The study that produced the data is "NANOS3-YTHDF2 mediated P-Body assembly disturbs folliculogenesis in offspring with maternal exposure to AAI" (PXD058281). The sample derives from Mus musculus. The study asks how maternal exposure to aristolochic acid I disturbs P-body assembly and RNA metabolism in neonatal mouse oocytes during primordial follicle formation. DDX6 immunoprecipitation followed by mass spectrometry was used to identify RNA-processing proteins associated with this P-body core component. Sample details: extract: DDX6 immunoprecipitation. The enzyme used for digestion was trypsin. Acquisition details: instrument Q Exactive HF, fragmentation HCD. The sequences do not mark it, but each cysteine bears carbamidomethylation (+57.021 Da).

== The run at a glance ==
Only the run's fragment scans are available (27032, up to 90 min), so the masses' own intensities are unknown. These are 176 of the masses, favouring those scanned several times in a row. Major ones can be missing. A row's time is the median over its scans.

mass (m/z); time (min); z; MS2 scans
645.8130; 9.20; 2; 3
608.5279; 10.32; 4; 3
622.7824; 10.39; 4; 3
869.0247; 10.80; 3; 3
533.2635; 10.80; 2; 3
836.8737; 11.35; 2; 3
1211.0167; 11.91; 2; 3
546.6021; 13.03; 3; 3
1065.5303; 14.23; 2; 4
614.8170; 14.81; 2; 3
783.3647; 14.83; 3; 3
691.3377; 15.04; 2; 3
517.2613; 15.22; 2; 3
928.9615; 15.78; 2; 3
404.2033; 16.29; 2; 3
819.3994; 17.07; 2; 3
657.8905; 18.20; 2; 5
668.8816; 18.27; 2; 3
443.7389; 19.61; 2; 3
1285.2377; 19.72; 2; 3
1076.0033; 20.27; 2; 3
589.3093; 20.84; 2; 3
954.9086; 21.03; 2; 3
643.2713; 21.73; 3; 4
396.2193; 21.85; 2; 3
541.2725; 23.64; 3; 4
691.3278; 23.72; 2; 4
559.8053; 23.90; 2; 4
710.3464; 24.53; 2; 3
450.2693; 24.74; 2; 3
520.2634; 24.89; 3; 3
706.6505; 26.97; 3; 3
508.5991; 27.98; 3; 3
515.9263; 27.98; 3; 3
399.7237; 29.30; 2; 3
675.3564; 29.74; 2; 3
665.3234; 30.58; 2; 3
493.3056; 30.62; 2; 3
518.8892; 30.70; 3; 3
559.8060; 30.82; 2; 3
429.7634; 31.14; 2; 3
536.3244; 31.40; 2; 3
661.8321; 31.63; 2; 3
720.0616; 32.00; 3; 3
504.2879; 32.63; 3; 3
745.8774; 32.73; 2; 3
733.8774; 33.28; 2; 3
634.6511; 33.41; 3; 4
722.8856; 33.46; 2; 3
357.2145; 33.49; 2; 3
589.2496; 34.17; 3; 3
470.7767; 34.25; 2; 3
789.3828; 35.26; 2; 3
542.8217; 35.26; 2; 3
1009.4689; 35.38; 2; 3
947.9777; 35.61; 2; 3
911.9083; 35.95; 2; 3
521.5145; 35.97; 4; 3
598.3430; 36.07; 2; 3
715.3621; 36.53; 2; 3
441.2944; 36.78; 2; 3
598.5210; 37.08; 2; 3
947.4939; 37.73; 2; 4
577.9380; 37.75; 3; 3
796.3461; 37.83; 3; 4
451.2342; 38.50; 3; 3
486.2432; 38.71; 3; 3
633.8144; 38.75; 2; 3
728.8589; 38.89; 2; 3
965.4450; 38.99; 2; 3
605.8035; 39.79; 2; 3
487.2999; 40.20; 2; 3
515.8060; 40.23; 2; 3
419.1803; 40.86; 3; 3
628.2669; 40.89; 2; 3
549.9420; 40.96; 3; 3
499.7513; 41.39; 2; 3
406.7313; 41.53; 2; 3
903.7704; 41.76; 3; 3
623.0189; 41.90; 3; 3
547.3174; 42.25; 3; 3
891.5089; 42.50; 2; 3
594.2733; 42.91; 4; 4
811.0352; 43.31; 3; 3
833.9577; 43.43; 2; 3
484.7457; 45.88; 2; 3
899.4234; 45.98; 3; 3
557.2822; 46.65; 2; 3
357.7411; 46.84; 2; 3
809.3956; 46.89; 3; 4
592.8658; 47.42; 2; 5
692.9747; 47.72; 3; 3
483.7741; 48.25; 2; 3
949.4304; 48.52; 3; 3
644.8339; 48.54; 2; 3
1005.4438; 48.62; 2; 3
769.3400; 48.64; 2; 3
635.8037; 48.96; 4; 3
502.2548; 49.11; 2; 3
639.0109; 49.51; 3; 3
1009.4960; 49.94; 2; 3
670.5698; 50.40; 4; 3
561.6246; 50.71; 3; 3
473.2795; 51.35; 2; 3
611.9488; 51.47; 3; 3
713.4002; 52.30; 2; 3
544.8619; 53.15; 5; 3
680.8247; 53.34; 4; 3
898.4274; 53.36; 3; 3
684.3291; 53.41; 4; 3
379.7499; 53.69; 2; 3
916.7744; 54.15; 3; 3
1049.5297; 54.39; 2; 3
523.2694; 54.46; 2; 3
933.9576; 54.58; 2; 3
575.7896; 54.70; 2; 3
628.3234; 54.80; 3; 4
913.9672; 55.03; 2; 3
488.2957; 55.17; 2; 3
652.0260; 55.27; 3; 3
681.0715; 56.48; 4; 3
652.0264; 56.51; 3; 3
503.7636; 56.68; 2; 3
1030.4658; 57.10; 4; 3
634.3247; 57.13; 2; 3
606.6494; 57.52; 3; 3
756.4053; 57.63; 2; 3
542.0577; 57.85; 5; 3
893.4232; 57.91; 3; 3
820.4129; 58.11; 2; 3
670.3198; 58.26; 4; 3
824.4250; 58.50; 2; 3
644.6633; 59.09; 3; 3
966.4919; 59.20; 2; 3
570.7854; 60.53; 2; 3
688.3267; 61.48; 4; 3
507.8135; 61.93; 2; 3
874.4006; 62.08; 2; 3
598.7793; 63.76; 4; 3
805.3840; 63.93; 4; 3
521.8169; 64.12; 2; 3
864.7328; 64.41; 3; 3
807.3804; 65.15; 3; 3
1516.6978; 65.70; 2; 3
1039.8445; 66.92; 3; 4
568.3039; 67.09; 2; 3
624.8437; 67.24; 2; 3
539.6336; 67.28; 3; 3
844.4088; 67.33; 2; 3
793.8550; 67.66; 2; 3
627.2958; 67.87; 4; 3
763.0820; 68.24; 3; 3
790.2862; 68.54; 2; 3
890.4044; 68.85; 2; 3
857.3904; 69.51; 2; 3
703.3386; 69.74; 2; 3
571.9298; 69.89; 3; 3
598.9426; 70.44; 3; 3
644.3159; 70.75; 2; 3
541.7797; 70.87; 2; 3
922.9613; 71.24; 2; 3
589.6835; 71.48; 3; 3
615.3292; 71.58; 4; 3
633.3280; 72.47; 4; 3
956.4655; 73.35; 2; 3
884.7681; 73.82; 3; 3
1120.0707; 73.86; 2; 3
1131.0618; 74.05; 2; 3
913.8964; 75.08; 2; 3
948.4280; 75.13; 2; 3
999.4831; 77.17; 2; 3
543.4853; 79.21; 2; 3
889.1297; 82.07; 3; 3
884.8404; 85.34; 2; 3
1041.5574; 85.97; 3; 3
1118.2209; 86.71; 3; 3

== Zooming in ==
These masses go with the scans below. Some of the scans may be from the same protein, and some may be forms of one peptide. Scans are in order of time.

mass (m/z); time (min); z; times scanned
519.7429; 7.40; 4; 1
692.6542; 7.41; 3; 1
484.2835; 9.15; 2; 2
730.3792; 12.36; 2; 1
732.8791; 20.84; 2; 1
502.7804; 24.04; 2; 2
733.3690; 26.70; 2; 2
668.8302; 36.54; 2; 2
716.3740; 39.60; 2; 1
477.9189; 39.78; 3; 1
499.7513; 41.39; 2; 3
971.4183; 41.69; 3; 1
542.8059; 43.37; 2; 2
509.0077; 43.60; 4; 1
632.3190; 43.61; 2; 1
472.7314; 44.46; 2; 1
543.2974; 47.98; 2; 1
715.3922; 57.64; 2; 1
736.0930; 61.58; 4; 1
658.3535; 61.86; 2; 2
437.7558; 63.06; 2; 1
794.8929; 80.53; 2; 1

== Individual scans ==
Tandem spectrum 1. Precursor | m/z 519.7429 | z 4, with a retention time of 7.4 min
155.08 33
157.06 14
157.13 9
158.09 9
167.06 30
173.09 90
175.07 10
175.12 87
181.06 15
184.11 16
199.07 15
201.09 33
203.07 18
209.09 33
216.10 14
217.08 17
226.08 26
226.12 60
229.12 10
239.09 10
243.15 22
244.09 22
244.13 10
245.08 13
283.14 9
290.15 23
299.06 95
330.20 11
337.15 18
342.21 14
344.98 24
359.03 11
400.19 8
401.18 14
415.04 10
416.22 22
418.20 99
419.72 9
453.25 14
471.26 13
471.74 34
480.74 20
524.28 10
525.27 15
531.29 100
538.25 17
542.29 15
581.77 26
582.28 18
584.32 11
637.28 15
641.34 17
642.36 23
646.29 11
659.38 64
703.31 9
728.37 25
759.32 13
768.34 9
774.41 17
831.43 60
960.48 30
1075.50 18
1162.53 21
Leading candidate: AENKVENESDEGDKIQDR, probability 0.99
Protein: SWI/SNF complex subunit SMARCC1 (Smarcc1, P97496)
Ion assignments:
m/z 175.12: y1+ +R
m/z 290.15: y2+ +D
m/z 418.20: y3+ +Q
m/z 531.29: y4+ +I
m/z 659.38: y5+ +K
m/z 330.20: y5++
m/z 774.41: y6+ +D
m/z 831.43: y7+ +G
m/z 416.22: y7++
m/z 960.48: y8+ +E
m/z 480.74: y8++
m/z 1075.50: y9+ +D
m/z 538.25: y9++
m/z 1162.53: y10+ +S
m/z 581.77: y10++
m/z 646.29: y11++ +E
m/z 703.31: y12++ +N
m/z 201.09: b2+ +AE
m/z 542.29: b5+ +NKV
m/z 158.09: y1-NH3+
m/z 400.19: y3-H2O+
m/z 401.18: y3-NH3+
m/z 642.36: y5-NH3+
m/z 471.74: y8-H2O++
m/z 637.28: y11-H2O++
m/z 759.32: y13-NH3++
m/z 524.28: b5-H2O+
m/z 525.27: b5-NH3+
m/z 173.09: a2+
m/z 175.07: int SD-CO
m/z 199.07: int ES-H2O
m/z 203.07: int SD
m/z 216.10: int EN-CO
m/z 217.08: int ES
m/z 226.08: int EN-H2O
m/z 229.12: int VE
m/z 243.15: int NK
m/z 244.09: int EN
m/z 244.13: int DK
m/z 245.08: int DE
m/z 342.21: int NKV
m/z 471.26: int ENKV

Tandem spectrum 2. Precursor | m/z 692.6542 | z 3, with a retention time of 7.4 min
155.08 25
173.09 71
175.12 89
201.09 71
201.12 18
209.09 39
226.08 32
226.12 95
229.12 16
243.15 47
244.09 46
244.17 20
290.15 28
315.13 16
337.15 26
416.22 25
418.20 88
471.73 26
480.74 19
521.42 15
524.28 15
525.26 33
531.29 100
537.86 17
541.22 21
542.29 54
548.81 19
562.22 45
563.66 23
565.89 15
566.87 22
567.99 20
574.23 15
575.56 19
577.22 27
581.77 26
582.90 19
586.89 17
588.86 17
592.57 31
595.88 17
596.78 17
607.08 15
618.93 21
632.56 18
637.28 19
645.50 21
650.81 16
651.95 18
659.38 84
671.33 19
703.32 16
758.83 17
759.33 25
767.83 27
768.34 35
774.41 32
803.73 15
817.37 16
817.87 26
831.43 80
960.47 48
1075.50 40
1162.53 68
The same neutral mass as scan 1, at another charge and at about the same time. The peaks in common include that scan's y7+, y7++, y8+, y8++, y9+, y10+, y10++ and y12++.
Leading candidate: AENKVENESDEGDKIQDR, probability 0.99
Protein: SWI/SNF complex subunit SMARCC1 (Smarcc1, P97496)
Ion assignments:
m/z 175.12: y1+ +R
m/z 290.15: y2+ +D
m/z 418.20: y3+ +Q
m/z 531.29: y4+ +I
m/z 659.38: y5+ +K
m/z 774.41: y6+ +D
m/z 831.43: y7+ +G
m/z 416.22: y7++
m/z 960.47: y8+ +E
m/z 480.74: y8++
m/z 1075.50: y9+ +D
m/z 1162.53: y10+ +S
m/z 581.77: y10++
m/z 703.32: y12++ +NE
m/z 767.83: y13++ +E
m/z 817.37: y14++ +V
m/z 201.09: b2+ +AE
m/z 315.13: b3+ +N
m/z 542.29: b5+ +KV
m/z 671.33: b6+ +E
m/z 471.73: y8-H2O++
m/z 637.28: y11-H2O++
m/z 758.83: y13-H2O++
m/z 759.33: y13-NH3++
m/z 524.28: b5-H2O+
m/z 525.26: b5-NH3+
m/z 173.09: a2+
m/z 201.12: int VE-CO
m/z 226.08: int EN-H2O
m/z 229.12: int VE
m/z 243.15: int NK
m/z 244.09: int EN
m/z 817.87: y14++ iso1

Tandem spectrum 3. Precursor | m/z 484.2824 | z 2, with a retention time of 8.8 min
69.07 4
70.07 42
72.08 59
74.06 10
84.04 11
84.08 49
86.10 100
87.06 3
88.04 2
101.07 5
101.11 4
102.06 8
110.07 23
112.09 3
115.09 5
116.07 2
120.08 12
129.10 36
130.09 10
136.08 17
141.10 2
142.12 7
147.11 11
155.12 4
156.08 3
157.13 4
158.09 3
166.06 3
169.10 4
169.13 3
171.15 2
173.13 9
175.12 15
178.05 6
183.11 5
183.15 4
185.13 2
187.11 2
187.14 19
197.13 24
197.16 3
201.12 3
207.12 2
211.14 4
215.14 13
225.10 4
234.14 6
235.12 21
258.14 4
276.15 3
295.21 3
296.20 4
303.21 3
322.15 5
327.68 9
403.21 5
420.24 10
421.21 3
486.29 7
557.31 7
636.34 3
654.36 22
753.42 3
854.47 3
Leading candidate: ITVPHSVSK, probability 0.99
Protein: Enhancer of mRNA-decapping protein 3 (Edc3, Q8K2D3)
Ion assignments:
m/z 147.11: y1+ +K
m/z 234.14: y2+ +S
m/z 420.24: y4+ +SV
m/z 557.31: y5+ +H
m/z 654.36: y6+ +P
m/z 327.68: y6++
m/z 753.42: y7+ +V
m/z 854.47: y8+ +T
m/z 215.14: b2+ +IT
m/z 129.10: y1-H2O+
m/z 130.09: y1-NH3+
m/z 636.34: y6-H2O+
m/z 197.13: b2-H2O+
m/z 296.20: b3-H2O+
m/z 187.14: a2+
m/z 169.10: int SV-H2O
m/z 173.13: int TV-CO
m/z 183.11: int TV-H2O
m/z 187.11: int SV
m/z 201.12: int TV
m/z 207.12: int PH-CO
m/z 225.10: int HS
m/z 235.12: int PH
m/z 322.15: int PHS
m/z 70.07: immonium P
m/z 72.08: immonium V
m/z 74.06: immonium T
m/z 84.08: immonium K-NH3
m/z 86.10: immonium L/I
m/z 101.11: immonium K
m/z 110.07: immonium H

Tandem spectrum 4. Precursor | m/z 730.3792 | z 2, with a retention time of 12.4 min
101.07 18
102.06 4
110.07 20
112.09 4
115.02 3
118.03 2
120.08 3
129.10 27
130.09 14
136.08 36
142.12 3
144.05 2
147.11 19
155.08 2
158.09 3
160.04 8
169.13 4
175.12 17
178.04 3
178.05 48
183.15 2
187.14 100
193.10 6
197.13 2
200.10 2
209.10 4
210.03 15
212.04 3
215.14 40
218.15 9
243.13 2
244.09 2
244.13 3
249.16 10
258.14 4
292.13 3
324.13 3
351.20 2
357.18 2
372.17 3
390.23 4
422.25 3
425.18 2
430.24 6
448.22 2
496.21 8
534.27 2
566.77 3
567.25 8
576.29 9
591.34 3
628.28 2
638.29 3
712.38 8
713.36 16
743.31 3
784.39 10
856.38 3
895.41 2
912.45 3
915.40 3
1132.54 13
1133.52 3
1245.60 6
Leading candidate: TIIGYQAHADTAAK, probability 0.99
Protein: Eukaryotic translation initiation factor 4E type 1B (Eif4e1b, Q3UTA9)
Ion assignments:
m/z 147.11: y1+ +K
m/z 218.15: y2+ +A
m/z 390.23: y4+ +TA
m/z 576.29: y6+ +AD
m/z 713.36: y7+ +H
m/z 357.18: y7++
m/z 784.39: y8+ +A
m/z 912.45: y9+ +Q
m/z 1132.54: y11+ +GY
m/z 566.77: y11++
m/z 1245.60: y12+ +I
m/z 215.14: b2+ +TI
m/z 129.10: y1-H2O+
m/z 130.09: y1-NH3+
m/z 448.22: y9-NH3++
m/z 197.13: b2-H2O+
m/z 187.14: a2+
m/z 200.10: int QA
m/z 209.10: int AH
m/z 244.13: int TAA
m/z 292.13: int YQ
m/z 324.13: int HAD
m/z 425.18: int HADT
m/z 101.07: immonium Q
m/z 110.07: immonium H
m/z 136.08: immonium Y

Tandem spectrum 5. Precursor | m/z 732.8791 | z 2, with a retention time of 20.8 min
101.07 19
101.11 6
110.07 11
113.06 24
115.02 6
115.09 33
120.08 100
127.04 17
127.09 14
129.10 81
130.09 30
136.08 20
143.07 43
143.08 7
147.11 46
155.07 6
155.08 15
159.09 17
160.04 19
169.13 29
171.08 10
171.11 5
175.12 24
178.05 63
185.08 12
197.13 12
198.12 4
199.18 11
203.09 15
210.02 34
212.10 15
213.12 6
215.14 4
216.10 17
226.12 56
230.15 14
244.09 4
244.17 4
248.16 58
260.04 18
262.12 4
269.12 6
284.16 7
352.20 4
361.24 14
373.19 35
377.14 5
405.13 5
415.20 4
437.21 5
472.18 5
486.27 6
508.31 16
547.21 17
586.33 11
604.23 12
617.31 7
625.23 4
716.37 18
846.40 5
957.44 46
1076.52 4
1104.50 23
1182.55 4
Leading candidate: KGPNGYDPQFITK, probability 0.99
Protein: Putative helicase MOV-10 (Mov10, P23249)
Ion assignments:
m/z 147.11: y1+ +K
m/z 248.16: y2+ +T
m/z 361.24: y3+ +I
m/z 508.31: y4+ +F
m/z 617.31: b6+
m/z 415.20: b8++ +DP
m/z 957.44: b9+ +Q
m/z 1104.50: b10+ +F
m/z 129.10: y1-H2O+
m/z 130.09: y1-NH3+
m/z 230.15: y2-H2O+
m/z 437.21: b5-NH3+
m/z 101.11: a1+
m/z 269.12: int GPN
m/z 373.19: int PQF
m/z 486.27: int PQFI
m/z 547.21: int PNGYD
m/z 101.07: immonium Q
m/z 120.08: immonium F
m/z 136.08: immonium Y

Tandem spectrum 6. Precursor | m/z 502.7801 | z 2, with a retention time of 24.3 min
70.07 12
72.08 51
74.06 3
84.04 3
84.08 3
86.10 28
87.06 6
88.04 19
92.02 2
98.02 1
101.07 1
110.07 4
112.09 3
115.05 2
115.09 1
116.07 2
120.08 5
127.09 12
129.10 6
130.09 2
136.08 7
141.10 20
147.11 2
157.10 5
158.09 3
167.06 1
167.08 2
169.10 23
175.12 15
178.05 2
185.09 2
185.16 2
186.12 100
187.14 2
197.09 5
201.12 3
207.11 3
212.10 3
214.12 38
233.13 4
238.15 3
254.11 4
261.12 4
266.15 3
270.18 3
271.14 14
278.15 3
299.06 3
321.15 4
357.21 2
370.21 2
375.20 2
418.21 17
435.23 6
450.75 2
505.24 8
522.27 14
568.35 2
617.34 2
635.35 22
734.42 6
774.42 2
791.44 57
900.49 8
Leading candidate: NVGVISPYR, probability 0.99
Protein: Putative helicase MOV-10 (Mov10, P23249)
Ion assignments:
m/z 175.12: y1+ +R
m/z 435.23: y3+ +PY
m/z 522.27: y4+ +S
m/z 635.35: y5+ +I
m/z 734.42: y6+ +V
m/z 791.44: y7+ +G
m/z 214.12: b2+ +NV
m/z 271.14: b3+ +G
m/z 370.21: b4+ +V
m/z 158.09: y1-NH3+
m/z 321.15: y2-NH3+
m/z 418.21: y3-NH3+
m/z 505.24: y4-NH3+
m/z 617.34: y5-H2O+
m/z 774.42: y7-NH3+
m/z 197.09: b2-NH3+
m/z 254.11: b3-NH3+
m/z 87.06: a1+
m/z 186.12: a2+
m/z 129.10: int VG-CO
m/z 157.10: int VG
m/z 167.08: int SP-H2O
m/z 185.09: int SP
m/z 201.12: int IS
m/z 233.13: int PY-CO
m/z 261.12: int PY
m/z 270.18: int GVI
m/z 357.21: int GVIS
m/z 70.07: immonium P
m/z 72.08: immonium V
m/z 86.10: immonium L/I
m/z 112.09: immonium R-NH3
m/z 136.08: immonium Y

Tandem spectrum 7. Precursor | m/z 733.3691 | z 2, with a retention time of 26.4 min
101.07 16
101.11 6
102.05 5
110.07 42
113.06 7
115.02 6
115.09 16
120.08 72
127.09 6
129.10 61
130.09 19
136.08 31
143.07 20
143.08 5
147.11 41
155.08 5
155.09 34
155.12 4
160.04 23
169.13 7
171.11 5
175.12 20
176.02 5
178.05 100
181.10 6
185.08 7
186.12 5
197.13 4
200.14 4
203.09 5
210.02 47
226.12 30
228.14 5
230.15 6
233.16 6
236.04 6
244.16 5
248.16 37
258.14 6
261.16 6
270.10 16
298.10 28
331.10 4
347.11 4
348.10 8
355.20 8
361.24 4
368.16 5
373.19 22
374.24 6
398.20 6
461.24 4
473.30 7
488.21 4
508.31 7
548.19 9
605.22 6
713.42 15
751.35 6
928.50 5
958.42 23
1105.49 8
Relative to scan 5, the neutral mass is about 0.98 Da heavier. The peaks in common include that scan's y1+, y2+, y3+ and y4+. Shifted by that mass: that scan's b9+ to 958.42, b10+ to 1105.49.
Leading candidate: KGPN[Deamidated]GYDPQFITK, probability 0.90
Protein: Putative helicase MOV-10 (Mov10, P23249)
Ion assignments:
m/z 147.11: y1+ +K
m/z 248.16: y2+ +T
m/z 361.24: y3+ +I
m/z 508.31: y4+ +F
m/z 186.12: b2+ +KG
m/z 398.20: b4+ +PN[Deamidated]
m/z 958.42: b9+
m/z 1105.49: b10+ +F
m/z 129.10: y1-H2O+
m/z 130.09: y1-NH3+
m/z 230.15: y2-H2O+
m/z 101.11: a1+
m/z 373.19: int PQF
m/z 488.21: int DPQF
m/z 548.19: int PN[Deamidated]GYD
m/z 101.07: immonium Q
m/z 120.08: immonium F
m/z 136.08: immonium Y

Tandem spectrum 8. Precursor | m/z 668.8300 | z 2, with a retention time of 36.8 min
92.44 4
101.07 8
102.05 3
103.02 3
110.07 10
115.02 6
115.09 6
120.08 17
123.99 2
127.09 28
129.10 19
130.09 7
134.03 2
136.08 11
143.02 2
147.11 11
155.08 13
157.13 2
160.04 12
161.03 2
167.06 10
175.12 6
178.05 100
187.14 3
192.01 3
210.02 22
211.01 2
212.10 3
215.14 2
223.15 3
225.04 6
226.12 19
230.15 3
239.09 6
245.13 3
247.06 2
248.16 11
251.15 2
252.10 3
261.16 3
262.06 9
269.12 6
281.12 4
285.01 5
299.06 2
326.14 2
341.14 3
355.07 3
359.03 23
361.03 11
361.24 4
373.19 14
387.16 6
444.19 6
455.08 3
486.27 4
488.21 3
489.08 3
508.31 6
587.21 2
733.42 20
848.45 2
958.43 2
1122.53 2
Compared with scan 5, the neutral mass is about 128.10 Da lighter. Shared peaks include that scan's y1+, y2+, y3+ and y4+.
Leading candidate: GPNGYDPQFITK, probability 0.99
Protein: Putative helicase MOV-10 (Mov10, P23249)
Ion assignments:
m/z 147.11: y1+ +K
m/z 248.16: y2+ +T
m/z 361.24: y3+ +I
m/z 508.31: y4+ +F
m/z 733.42: y6+ +PQ
m/z 848.45: y7+ +D
m/z 155.08: b2+ +GP
m/z 269.12: b3+ +N
m/z 326.14: b4+ +G
m/z 129.10: y1-H2O+
m/z 130.09: y1-NH3+
m/z 230.15: y2-H2O+
m/z 252.10: b3-NH3+
m/z 587.21: b6-NH3+
m/z 127.09: a2+
m/z 341.14: int DPQ
m/z 373.19: int PQF
m/z 486.27: int PQFI
m/z 488.21: int DPQF
m/z 101.07: immonium Q
m/z 120.08: immonium F
m/z 136.08: immonium Y

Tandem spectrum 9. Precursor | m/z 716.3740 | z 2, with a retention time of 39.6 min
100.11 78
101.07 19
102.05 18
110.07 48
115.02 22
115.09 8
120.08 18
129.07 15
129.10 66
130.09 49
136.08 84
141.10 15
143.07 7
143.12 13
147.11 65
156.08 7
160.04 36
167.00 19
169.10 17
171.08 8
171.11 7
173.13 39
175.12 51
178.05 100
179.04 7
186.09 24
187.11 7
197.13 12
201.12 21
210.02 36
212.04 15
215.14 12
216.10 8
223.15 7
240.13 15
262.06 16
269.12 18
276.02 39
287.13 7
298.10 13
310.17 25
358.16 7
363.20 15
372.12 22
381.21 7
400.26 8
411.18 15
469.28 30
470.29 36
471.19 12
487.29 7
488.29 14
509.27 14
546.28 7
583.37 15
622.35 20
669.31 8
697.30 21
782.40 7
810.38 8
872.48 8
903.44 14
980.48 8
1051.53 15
Leading candidate: AGGTLCHILGAAYK, probability 0.99
Protein: SWI/SNF complex subunit SMARCC1 (Smarcc1, P97496)
Ion assignments:
m/z 147.11: y1+ +K
m/z 310.17: y2+ +Y
m/z 381.21: y3+ +A
m/z 509.27: y5+ +GA
m/z 622.35: y6+ +L
m/z 872.48: y8+ +HI
m/z 129.07: b2+ +AG
m/z 186.09: b3+ +G
m/z 287.13: b4+ +T
m/z 697.30: b7+ +LCH
m/z 810.38: b8+ +I
m/z 1051.53: b11+ +LGA
m/z 129.10: y1-H2O+
m/z 130.09: y1-NH3+
m/z 363.20: y3-H2O+
m/z 269.12: b4-H2O+
m/z 101.07: a2+
m/z 669.31: a7+
m/z 782.40: a8+
m/z 216.10: int GGT
m/z 411.18: int LCH
m/z 110.07: immonium H
m/z 136.08: immonium Y

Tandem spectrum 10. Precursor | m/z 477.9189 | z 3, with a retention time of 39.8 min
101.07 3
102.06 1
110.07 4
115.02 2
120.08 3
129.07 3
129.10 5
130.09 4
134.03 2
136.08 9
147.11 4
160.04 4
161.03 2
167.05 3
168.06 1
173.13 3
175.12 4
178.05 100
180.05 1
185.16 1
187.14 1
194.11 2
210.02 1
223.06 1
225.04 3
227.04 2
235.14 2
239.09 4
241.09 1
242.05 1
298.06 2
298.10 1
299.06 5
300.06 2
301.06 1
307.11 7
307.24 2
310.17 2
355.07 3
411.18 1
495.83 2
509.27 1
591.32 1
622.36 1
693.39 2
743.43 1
Same neutral mass as scan 9, at another charge and at about the same time. Shared peaks include scan 9's b2+, y1+, y2+, y5+ and y6+.
Leading candidate: AGGTLCHILGAAYK, probability 0.90
Protein: SWI/SNF complex subunit SMARCC1 (Smarcc1, P97496)
Ion assignments:
m/z 147.11: y1+ +K
m/z 310.17: y2+ +Y
m/z 509.27: y5+ +GAA
m/z 622.36: y6+ +L
m/z 129.07: b2+ +AG
m/z 129.10: y1-H2O+
m/z 130.09: y1-NH3+
m/z 101.07: a2+
m/z 110.07: immonium H
m/z 136.08: immonium Y

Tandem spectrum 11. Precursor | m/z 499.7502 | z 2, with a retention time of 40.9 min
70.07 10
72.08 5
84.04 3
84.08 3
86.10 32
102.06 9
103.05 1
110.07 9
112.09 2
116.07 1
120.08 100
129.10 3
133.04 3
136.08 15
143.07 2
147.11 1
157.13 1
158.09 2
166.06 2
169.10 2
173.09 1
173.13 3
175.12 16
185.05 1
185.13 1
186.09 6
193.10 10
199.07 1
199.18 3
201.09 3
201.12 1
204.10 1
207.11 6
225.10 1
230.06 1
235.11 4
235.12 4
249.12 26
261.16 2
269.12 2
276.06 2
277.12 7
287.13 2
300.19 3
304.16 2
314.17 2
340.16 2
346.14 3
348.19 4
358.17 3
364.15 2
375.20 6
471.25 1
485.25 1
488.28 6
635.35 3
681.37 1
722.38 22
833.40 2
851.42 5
Leading candidate: FESFLAER, probability 0.99
Protein: Putative helicase MOV-10 (Mov10, P23249)
Ion assignments:
m/z 175.12: y1+ +R
m/z 304.16: y2+ +E
m/z 375.20: y3+ +A
m/z 488.28: y4+ +L
m/z 635.35: y5+ +F
m/z 722.38: y6+ +S
m/z 851.42: y7+ +E
m/z 277.12: b2+ +FE
m/z 364.15: b3+ +S
m/z 158.09: y1-NH3+
m/z 287.13: y2-NH3+
m/z 358.17: y3-NH3+
m/z 471.25: y4-NH3+
m/z 346.14: b3-H2O+
m/z 249.12: a2+
m/z 157.13: int LA-CO
m/z 173.09: int AE-CO
m/z 185.13: int LA
m/z 201.09: int AE
m/z 207.11: int SF-CO
m/z 235.11: int SF
m/z 261.16: int FL
m/z 314.17: int LAE
m/z 348.19: int SFL
m/z 84.04: immonium E-H2O
m/z 86.10: immonium L/I
m/z 102.06: immonium E
m/z 112.09: immonium R-NH3
m/z 120.08: immonium F

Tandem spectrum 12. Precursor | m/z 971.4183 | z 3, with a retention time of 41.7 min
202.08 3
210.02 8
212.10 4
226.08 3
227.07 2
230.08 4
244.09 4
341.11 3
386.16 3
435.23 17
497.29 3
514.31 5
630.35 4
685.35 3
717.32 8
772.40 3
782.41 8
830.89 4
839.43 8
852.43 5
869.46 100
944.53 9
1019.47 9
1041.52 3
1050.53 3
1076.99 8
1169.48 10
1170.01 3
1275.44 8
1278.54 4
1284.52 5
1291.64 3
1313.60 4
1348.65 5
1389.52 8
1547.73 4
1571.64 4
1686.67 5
Leading candidate: NDQDTWDYTNPNLSGQGDPGSNPNKR + a sodium ion in place of a proton (+21.982 Da) (site open), probability 0.40
Protein: Heterogeneous nuclear ribonucleoprotein L (Hnrnpl, Q8R081), if the peptide is right
Ion assignments:
m/z 514.31: y4+
m/z 772.40: y7+ +GSN
m/z 869.46: y8+ +P
m/z 435.23: y8++
m/z 1041.52: y10+ +GD
m/z 1313.60: y13+ +SGQ
m/z 1076.99: y20++
m/z 1170.01: y21++ +W
m/z 230.08: b2+ +ND
m/z 1275.44: b10+
m/z 1686.67: b14+
m/z 497.29: y4-NH3+
m/z 852.43: y8-NH3+
m/z 341.11: b3-NH3+
m/z 202.08: a2+
m/z 212.10: int NP
m/z 244.09: int DQ

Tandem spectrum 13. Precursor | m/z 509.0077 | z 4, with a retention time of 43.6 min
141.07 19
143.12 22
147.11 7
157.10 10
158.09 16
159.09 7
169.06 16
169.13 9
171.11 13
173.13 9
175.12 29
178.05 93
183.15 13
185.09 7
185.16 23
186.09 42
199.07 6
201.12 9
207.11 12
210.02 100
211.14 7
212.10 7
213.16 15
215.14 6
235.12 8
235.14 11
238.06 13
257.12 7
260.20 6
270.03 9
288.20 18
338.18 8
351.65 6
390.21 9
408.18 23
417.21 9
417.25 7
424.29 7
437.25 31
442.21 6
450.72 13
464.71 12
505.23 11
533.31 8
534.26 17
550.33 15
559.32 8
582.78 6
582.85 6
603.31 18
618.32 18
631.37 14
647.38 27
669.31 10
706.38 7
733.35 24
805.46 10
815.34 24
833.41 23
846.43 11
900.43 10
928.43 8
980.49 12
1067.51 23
Leading candidate: YRHDENILESEPIVYR, probability 0.90
Protein: Enhancer of mRNA-decapping protein 3 (Edc3, Q8K2D3)
Ion assignments:
m/z 175.12: y1+ +R
m/z 338.18: y2+ +Y
m/z 437.25: y3+ +V
m/z 550.33: y4+ +I
m/z 647.38: y5+ +P
m/z 815.34: b6+
m/z 408.18: b6++
m/z 928.43: b7+ +I
m/z 464.71: b7++
m/z 158.09: y1-NH3+
m/z 846.43: y7-NH3+
m/z 900.43: a7+

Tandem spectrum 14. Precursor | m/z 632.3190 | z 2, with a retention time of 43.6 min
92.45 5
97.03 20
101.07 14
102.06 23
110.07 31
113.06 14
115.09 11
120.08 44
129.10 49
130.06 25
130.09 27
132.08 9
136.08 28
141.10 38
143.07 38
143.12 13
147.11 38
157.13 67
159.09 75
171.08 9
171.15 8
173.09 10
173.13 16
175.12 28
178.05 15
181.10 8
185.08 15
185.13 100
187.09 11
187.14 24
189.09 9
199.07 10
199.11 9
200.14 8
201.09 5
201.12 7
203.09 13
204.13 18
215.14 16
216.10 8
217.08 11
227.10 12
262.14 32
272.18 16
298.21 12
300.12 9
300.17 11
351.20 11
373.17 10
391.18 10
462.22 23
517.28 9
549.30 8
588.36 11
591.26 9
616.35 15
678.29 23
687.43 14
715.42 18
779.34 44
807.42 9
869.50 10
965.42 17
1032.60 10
Leading candidate: IALWTSEAEDK via the M+1 peak, probability 0.99
Protein: Eukaryotic translation initiation factor 4E type 1B (Eif4e1b, Q3UTA9)
Ion assignments:
m/z 147.11: y1+ +K
m/z 262.14: y2+ +D
m/z 391.18: y3+ +E
m/z 462.22: y4+ +A
m/z 591.26: y5+ +E
m/z 678.29: y6+ +S
m/z 779.34: y7+ +T
m/z 965.42: y8+ +W
m/z 185.13: b2+ +IA
m/z 298.21: b3+ +L
m/z 129.10: y1-H2O+
m/z 130.09: y1-NH3+
m/z 373.17: y3-H2O+
m/z 157.13: a2+
m/z 102.06: immonium E
m/z 159.09: immonium W

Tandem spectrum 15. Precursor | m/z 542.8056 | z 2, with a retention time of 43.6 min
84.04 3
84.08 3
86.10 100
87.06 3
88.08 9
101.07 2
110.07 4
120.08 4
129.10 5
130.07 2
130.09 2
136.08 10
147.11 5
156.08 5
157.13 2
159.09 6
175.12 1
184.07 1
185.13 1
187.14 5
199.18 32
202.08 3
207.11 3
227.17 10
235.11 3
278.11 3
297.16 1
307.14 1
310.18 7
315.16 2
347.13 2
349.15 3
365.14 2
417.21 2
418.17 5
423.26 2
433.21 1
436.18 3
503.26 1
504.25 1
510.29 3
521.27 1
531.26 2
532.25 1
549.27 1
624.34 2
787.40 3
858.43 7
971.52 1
Leading candidate: LLAYNSLYK, probability 0.99
Protein: Putative helicase MOV-10 (Mov10, P23249)
Ion assignments:
m/z 147.11: y1+ +K
m/z 310.18: y2+ +Y
m/z 423.26: y3+ +L
m/z 510.29: y4+ +S
m/z 624.34: y5+ +N
m/z 787.40: y6+ +Y
m/z 858.43: y7+ +A
m/z 971.52: y8+ +L
m/z 227.17: b2+ +LL
m/z 129.10: y1-H2O+
m/z 130.09: y1-NH3+
m/z 199.18: a2+
m/z 157.13: int LA-CO
m/z 184.07: int NS-H2O
m/z 185.13: int LA
m/z 202.08: int NS
m/z 207.11: int AY-CO
m/z 235.11: int AY
m/z 278.11: int YN
m/z 297.16: int NSL-H2O
m/z 315.16: int NSL
m/z 347.13: int YNS-H2O
m/z 349.15: int AYN
m/z 365.14: int YNS
m/z 436.18: int AYNS
m/z 84.08: immonium K-NH3
m/z 86.10: immonium L/I
m/z 87.06: immonium N
m/z 136.08: immonium Y

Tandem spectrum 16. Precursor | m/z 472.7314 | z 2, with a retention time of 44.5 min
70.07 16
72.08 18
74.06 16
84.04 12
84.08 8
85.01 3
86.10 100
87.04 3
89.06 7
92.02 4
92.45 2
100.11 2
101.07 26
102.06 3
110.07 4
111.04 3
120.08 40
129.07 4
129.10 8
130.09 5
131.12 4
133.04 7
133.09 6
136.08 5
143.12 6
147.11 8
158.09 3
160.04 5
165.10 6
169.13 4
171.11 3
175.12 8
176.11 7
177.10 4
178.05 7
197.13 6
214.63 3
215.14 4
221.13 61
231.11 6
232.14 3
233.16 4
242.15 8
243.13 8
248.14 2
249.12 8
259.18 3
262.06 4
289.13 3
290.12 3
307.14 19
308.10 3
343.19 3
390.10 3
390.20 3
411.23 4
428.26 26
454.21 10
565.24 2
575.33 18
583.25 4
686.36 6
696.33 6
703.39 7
Leading candidate: TFLEFCK, probability 0.99
Protein: Putative helicase MOV-10 (Mov10, P23249)
Ion assignments:
m/z 147.11: y1+ +K
m/z 307.14: y2+ +C
m/z 454.21: y3+ +F
m/z 583.25: y4+ +E
m/z 696.33: y5+ +L
m/z 249.12: b2+ +TF
m/z 129.10: y1-H2O+
m/z 130.09: y1-NH3+
m/z 289.13: y2-H2O+
m/z 290.12: y2-NH3+
m/z 565.24: y4-H2O+
m/z 231.11: b2-H2O+
m/z 74.06: a1+
m/z 221.13: a2+
m/z 215.14: int LE-CO
m/z 243.13: int LE
m/z 308.10: int FC
m/z 390.20: int FLE
m/z 84.04: immonium E-H2O
m/z 84.08: immonium K-NH3
m/z 86.10: immonium L/I
m/z 102.06: immonium E
m/z 120.08: immonium F
m/z 133.04: immonium C(cam)

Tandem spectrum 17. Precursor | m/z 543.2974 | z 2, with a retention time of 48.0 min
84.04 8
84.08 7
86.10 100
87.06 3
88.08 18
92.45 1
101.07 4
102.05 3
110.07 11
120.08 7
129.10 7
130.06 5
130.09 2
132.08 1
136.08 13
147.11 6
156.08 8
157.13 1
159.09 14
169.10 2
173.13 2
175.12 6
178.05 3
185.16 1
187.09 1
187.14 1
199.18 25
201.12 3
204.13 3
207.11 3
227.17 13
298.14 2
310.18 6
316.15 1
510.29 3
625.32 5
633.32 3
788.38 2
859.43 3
Against scan 15, this peptide measures about 0.98 Da heavier. Shared peaks include scan 15's b2+, y1+, y2+ and y4+. Moved by the same mass: scan 15's y5+ to 625.32, y6+ to 788.38, y7+ to 859.43.
Leading candidate: LLAYN[Deamidated]SLYK, probability 0.99
Protein: Putative helicase MOV-10 (Mov10, P23249)
Ion assignments:
m/z 147.11: y1+ +K
m/z 310.18: y2+ +Y
m/z 510.29: y4+ +SL
m/z 625.32: y5+ +N[Deamidated]
m/z 788.38: y6+ +Y
m/z 859.43: y7+ +A
m/z 227.17: b2+ +LL
m/z 129.10: y1-H2O+
m/z 130.09: y1-NH3+
m/z 199.18: a2+
m/z 173.13: int SL-CO
m/z 201.12: int SL
m/z 298.14: int N[Deamidated]SL-H2O
m/z 316.15: int N[Deamidated]SL
m/z 84.08: immonium K-NH3
m/z 86.10: immonium L/I
m/z 136.08: immonium Y

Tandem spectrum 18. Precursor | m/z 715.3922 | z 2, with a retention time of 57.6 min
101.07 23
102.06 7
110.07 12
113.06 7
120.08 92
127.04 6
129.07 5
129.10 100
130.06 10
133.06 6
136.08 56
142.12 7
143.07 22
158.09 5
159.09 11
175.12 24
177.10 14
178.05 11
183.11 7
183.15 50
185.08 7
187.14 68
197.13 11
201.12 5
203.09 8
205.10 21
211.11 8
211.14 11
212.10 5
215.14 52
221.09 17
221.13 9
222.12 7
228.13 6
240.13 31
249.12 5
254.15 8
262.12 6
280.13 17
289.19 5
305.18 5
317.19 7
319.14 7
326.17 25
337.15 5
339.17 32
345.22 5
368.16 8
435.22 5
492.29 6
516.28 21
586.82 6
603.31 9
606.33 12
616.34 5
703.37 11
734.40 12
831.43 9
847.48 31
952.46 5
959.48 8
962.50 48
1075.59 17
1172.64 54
Leading candidate: EKPIDLQNFGLR, probability 0.99
Protein: SWI/SNF complex subunit SMARCC1 (Smarcc1, P97496)
Ion assignments:
m/z 175.12: y1+ +R
m/z 345.22: y3+ +GL
m/z 492.29: y4+ +F
m/z 606.33: y5+ +N
m/z 734.40: y6+ +Q
m/z 847.48: y7+ +L
m/z 962.50: y8+ +D
m/z 1075.59: y9+ +I
m/z 1172.64: y10+ +P
m/z 586.82: y10++
m/z 158.09: y1-NH3+
m/z 240.13: b2-H2O+
m/z 102.06: a1+
m/z 319.14: int NFG
m/z 326.17: int PID
m/z 101.07: immonium Q
m/z 120.08: immonium F

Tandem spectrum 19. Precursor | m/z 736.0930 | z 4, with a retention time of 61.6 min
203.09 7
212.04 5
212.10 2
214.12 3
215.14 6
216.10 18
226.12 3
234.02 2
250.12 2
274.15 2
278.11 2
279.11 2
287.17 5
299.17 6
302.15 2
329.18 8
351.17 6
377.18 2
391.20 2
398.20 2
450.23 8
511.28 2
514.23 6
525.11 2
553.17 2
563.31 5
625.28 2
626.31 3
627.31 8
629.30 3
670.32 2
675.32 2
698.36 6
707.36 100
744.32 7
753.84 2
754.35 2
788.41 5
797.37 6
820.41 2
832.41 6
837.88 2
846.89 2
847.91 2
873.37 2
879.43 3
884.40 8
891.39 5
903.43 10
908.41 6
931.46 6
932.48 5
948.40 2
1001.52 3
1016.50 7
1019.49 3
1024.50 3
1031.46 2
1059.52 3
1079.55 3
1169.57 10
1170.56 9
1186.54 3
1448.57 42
Leading candidate: TIYNHDFKPSYGTPAPGFSSM[Oxidation]LYGM[Oxidation]K, probability 0.90
Protein: Putative helicase MOV-10 (Mov10, P23249)
Ion assignments:
m/z 351.17: y3+ +GM[Oxidation]K
m/z 514.23: y4+ +Y
m/z 627.31: y5+ +L
m/z 948.40: y8+ +SSM[Oxidation]
m/z 625.28: y11++ +PGF
m/z 215.14: b2+ +TI
m/z 629.30: b5+ +YNH
m/z 744.32: b6+ +D
m/z 891.39: b7+ +F
m/z 1019.49: b8+ +K
m/z 846.89: b15++
m/z 287.17: y3-CH4SO+
m/z 450.23: y4-CH4SO+
m/z 563.31: y5-CH4SO+
m/z 797.37: y7-CH4SO+
m/z 873.37: b7-H2O+
m/z 1186.54: b10-NH3+
m/z 753.84: b13-H2O++
m/z 837.88: b15-H2O++
m/z 754.35: b13-H2O++ iso1

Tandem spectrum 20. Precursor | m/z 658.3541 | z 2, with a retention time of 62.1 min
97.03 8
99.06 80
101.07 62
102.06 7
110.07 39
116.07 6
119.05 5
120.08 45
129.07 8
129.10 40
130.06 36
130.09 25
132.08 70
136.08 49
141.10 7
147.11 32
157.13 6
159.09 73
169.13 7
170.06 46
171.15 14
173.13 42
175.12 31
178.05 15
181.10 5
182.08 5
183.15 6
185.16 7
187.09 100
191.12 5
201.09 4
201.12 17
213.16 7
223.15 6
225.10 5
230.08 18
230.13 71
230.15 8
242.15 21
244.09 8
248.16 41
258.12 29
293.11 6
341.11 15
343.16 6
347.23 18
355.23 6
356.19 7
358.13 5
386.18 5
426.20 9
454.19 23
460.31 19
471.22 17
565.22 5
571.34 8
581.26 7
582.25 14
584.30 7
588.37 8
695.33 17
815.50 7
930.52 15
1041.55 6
Leading candidate: AWQDNLQLVTK, probability 0.98
Protein: Eukaryotic translation initiation factor 4E type 1B (Eif4e1b, Q3UTA9)
Ion assignments:
m/z 147.11: y1+ +K
m/z 248.16: y2+ +T
m/z 347.23: y3+ +V
m/z 460.31: y4+ +L
m/z 588.37: y5+ +Q
m/z 815.50: y7+ +NL
m/z 930.52: y8+ +D
m/z 258.12: b2+ +AW
m/z 386.18: b3+ +Q
m/z 129.10: y1-H2O+
m/z 130.09: y1-NH3+
m/z 230.15: y2-H2O+
m/z 571.34: y5-NH3+
m/z 1041.55: y9-NH3+
m/z 230.13: a2+
m/z 343.16: int DNL
m/z 356.19: int NLQ
m/z 358.13: int QDN
m/z 471.22: int QDNL
m/z 101.07: immonium Q
m/z 159.09: immonium W

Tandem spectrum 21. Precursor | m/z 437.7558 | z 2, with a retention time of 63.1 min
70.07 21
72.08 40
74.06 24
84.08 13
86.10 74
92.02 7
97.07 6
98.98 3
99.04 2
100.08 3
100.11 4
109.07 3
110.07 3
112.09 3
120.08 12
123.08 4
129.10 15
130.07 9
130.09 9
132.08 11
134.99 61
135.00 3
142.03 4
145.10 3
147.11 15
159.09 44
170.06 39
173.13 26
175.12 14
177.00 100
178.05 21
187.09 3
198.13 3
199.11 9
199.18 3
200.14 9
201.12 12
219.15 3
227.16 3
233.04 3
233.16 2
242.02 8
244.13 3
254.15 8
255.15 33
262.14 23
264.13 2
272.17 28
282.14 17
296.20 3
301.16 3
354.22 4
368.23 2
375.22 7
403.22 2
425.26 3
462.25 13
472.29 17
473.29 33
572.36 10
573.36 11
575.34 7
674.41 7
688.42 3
Leading candidate: WLLSIDK, probability 0.99
Protein: Eukaryotic translation initiation factor 4E type 1B (Eif4e1b, Q3UTA9)
Ion assignments:
m/z 147.11: y1+ +K
m/z 262.14: y2+ +D
m/z 375.22: y3+ +I
m/z 462.25: y4+ +S
m/z 575.34: y5+ +L
m/z 688.42: y6+ +L
m/z 129.10: y1-H2O+
m/z 130.09: y1-NH3+
m/z 244.13: y2-H2O+
m/z 272.17: a2+
m/z 84.08: immonium K-NH3
m/z 86.10: immonium L/I
m/z 159.09: immonium W

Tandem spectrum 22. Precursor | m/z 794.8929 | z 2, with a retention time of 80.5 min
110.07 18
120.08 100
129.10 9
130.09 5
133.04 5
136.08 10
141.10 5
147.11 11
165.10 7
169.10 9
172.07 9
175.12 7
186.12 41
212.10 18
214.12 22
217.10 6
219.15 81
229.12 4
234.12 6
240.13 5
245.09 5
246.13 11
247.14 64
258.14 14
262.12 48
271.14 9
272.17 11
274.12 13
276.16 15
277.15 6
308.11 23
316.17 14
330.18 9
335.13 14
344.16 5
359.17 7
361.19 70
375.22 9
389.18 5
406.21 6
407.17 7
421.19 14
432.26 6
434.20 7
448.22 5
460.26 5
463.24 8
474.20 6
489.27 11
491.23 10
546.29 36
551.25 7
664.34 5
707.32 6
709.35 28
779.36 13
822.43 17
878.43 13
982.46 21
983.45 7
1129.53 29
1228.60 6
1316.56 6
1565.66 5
Leading candidate: VFNVFCLYGNVEK, probability 0.99
Protein: Heterogeneous nuclear ribonucleoprotein L (Hnrnpl, Q8R081)
Ion assignments:
m/z 147.11: y1+ +K
m/z 276.16: y2+ +E
m/z 375.22: y3+ +V
m/z 489.27: y4+ +N
m/z 546.29: y5+ +G
m/z 709.35: y6+ +Y
m/z 822.43: y7+ +L
m/z 982.46: y8+ +C
m/z 1129.53: y9+ +F
m/z 1228.60: y10+ +V
m/z 247.14: b2+ +VF
m/z 361.19: b3+ +N
m/z 460.26: b4+ +V
m/z 129.10: y1-H2O+
m/z 130.09: y1-NH3+
m/z 258.14: y2-H2O+
m/z 344.16: b3-NH3+
m/z 219.15: a2+
m/z 432.26: a4+
m/z 172.07: int GN
m/z 186.12: int NV-CO
m/z 214.12: int NV
m/z 229.12: int VE
m/z 234.12: int FN-CO
m/z 246.13: int CL-CO
m/z 262.12: int FN
m/z 271.14: int GNV
m/z 274.12: int CL
m/z 277.15: int LY
m/z 308.11: int FC
m/z 335.13: int YGN
m/z 407.17: int VFC
m/z 421.19: int FCL
m/z 434.20: int YGNV
m/z 448.22: int LYGN
m/z 120.08: immonium F
m/z 133.04: immonium C(cam)
m/z 136.08: immonium Y

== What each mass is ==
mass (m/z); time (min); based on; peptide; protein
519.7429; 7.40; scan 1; AENKVENESDEGDKIQDR; Smarcc1
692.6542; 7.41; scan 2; AENKVENESDEGDKIQDR; Smarcc1
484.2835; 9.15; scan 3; ITVPHSVSK; Edc3
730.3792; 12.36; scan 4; TIIGYQAHADTAAK; Eif4e1b
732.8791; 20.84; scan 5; KGPNGYDPQFITK; Mov10
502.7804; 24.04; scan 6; NVGVISPYR; Mov10
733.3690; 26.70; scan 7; KGPN[Deamidated]GYDPQFITK; Mov10
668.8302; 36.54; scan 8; GPNGYDPQFITK; Mov10
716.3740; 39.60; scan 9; AGGTLCHILGAAYK; Smarcc1
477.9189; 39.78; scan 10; AGGTLCHILGAAYK; Smarcc1
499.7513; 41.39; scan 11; FESFLAER; Mov10
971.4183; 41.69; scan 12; NDQDTWDYTNPNLSGQGDPGSNPNKR + a sodium ion in place of a proton (+21.982 Da) (site open) (only a guess); Hnrnpl, if the peptide is right
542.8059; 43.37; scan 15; LLAYNSLYK; Mov10
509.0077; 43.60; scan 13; YRHDENILESEPIVYR; Edc3
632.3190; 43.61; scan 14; IALWTSEAEDK via the M+1 peak; Eif4e1b
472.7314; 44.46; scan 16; TFLEFCK; Mov10
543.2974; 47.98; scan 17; LLAYN[Deamidated]SLYK; Mov10
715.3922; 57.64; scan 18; EKPIDLQNFGLR; Smarcc1
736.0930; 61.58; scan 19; TIYNHDFKPSYGTPAPGFSSM[Oxidation]LYGM[Oxidation]K; Mov10
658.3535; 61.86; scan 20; AWQDNLQLVTK; Eif4e1b
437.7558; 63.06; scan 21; WLLSIDK; Eif4e1b
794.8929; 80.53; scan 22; VFNVFCLYGNVEK; Hnrnpl

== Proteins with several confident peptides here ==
- Scans 1, 2, 9, 10 and 18: 3 peptides of SWI/SNF complex subunit SMARCC1 (Smarcc1, P97496). These scans cover residues 113-126, 590-601 and 792-809 of its 1104 residues.
- Scans 3 and 13: 2 peptides of Enhancer of mRNA-decapping protein 3 (Edc3, Q8K2D3). These scans cover residues 244-259 and 261-269 of its 508 residues.
- Scans 4, 14, 20 and 21: 4 peptides of Eukaryotic translation initiation factor 4E type 1B (Eif4e1b, Q3UTA9). These scans cover residues 83-93, 141-147, 191-201 and 221-234 of its 244 residues.
- Scans 5, 6, 7, 8, 11, 15, 16, 17 and 19: 7 peptides of Putative helicase MOV-10 (Mov10, P23249). These scans cover residues 17-24, 37-62, 707-728, 827-835 and 934-940 of its 1004 residues.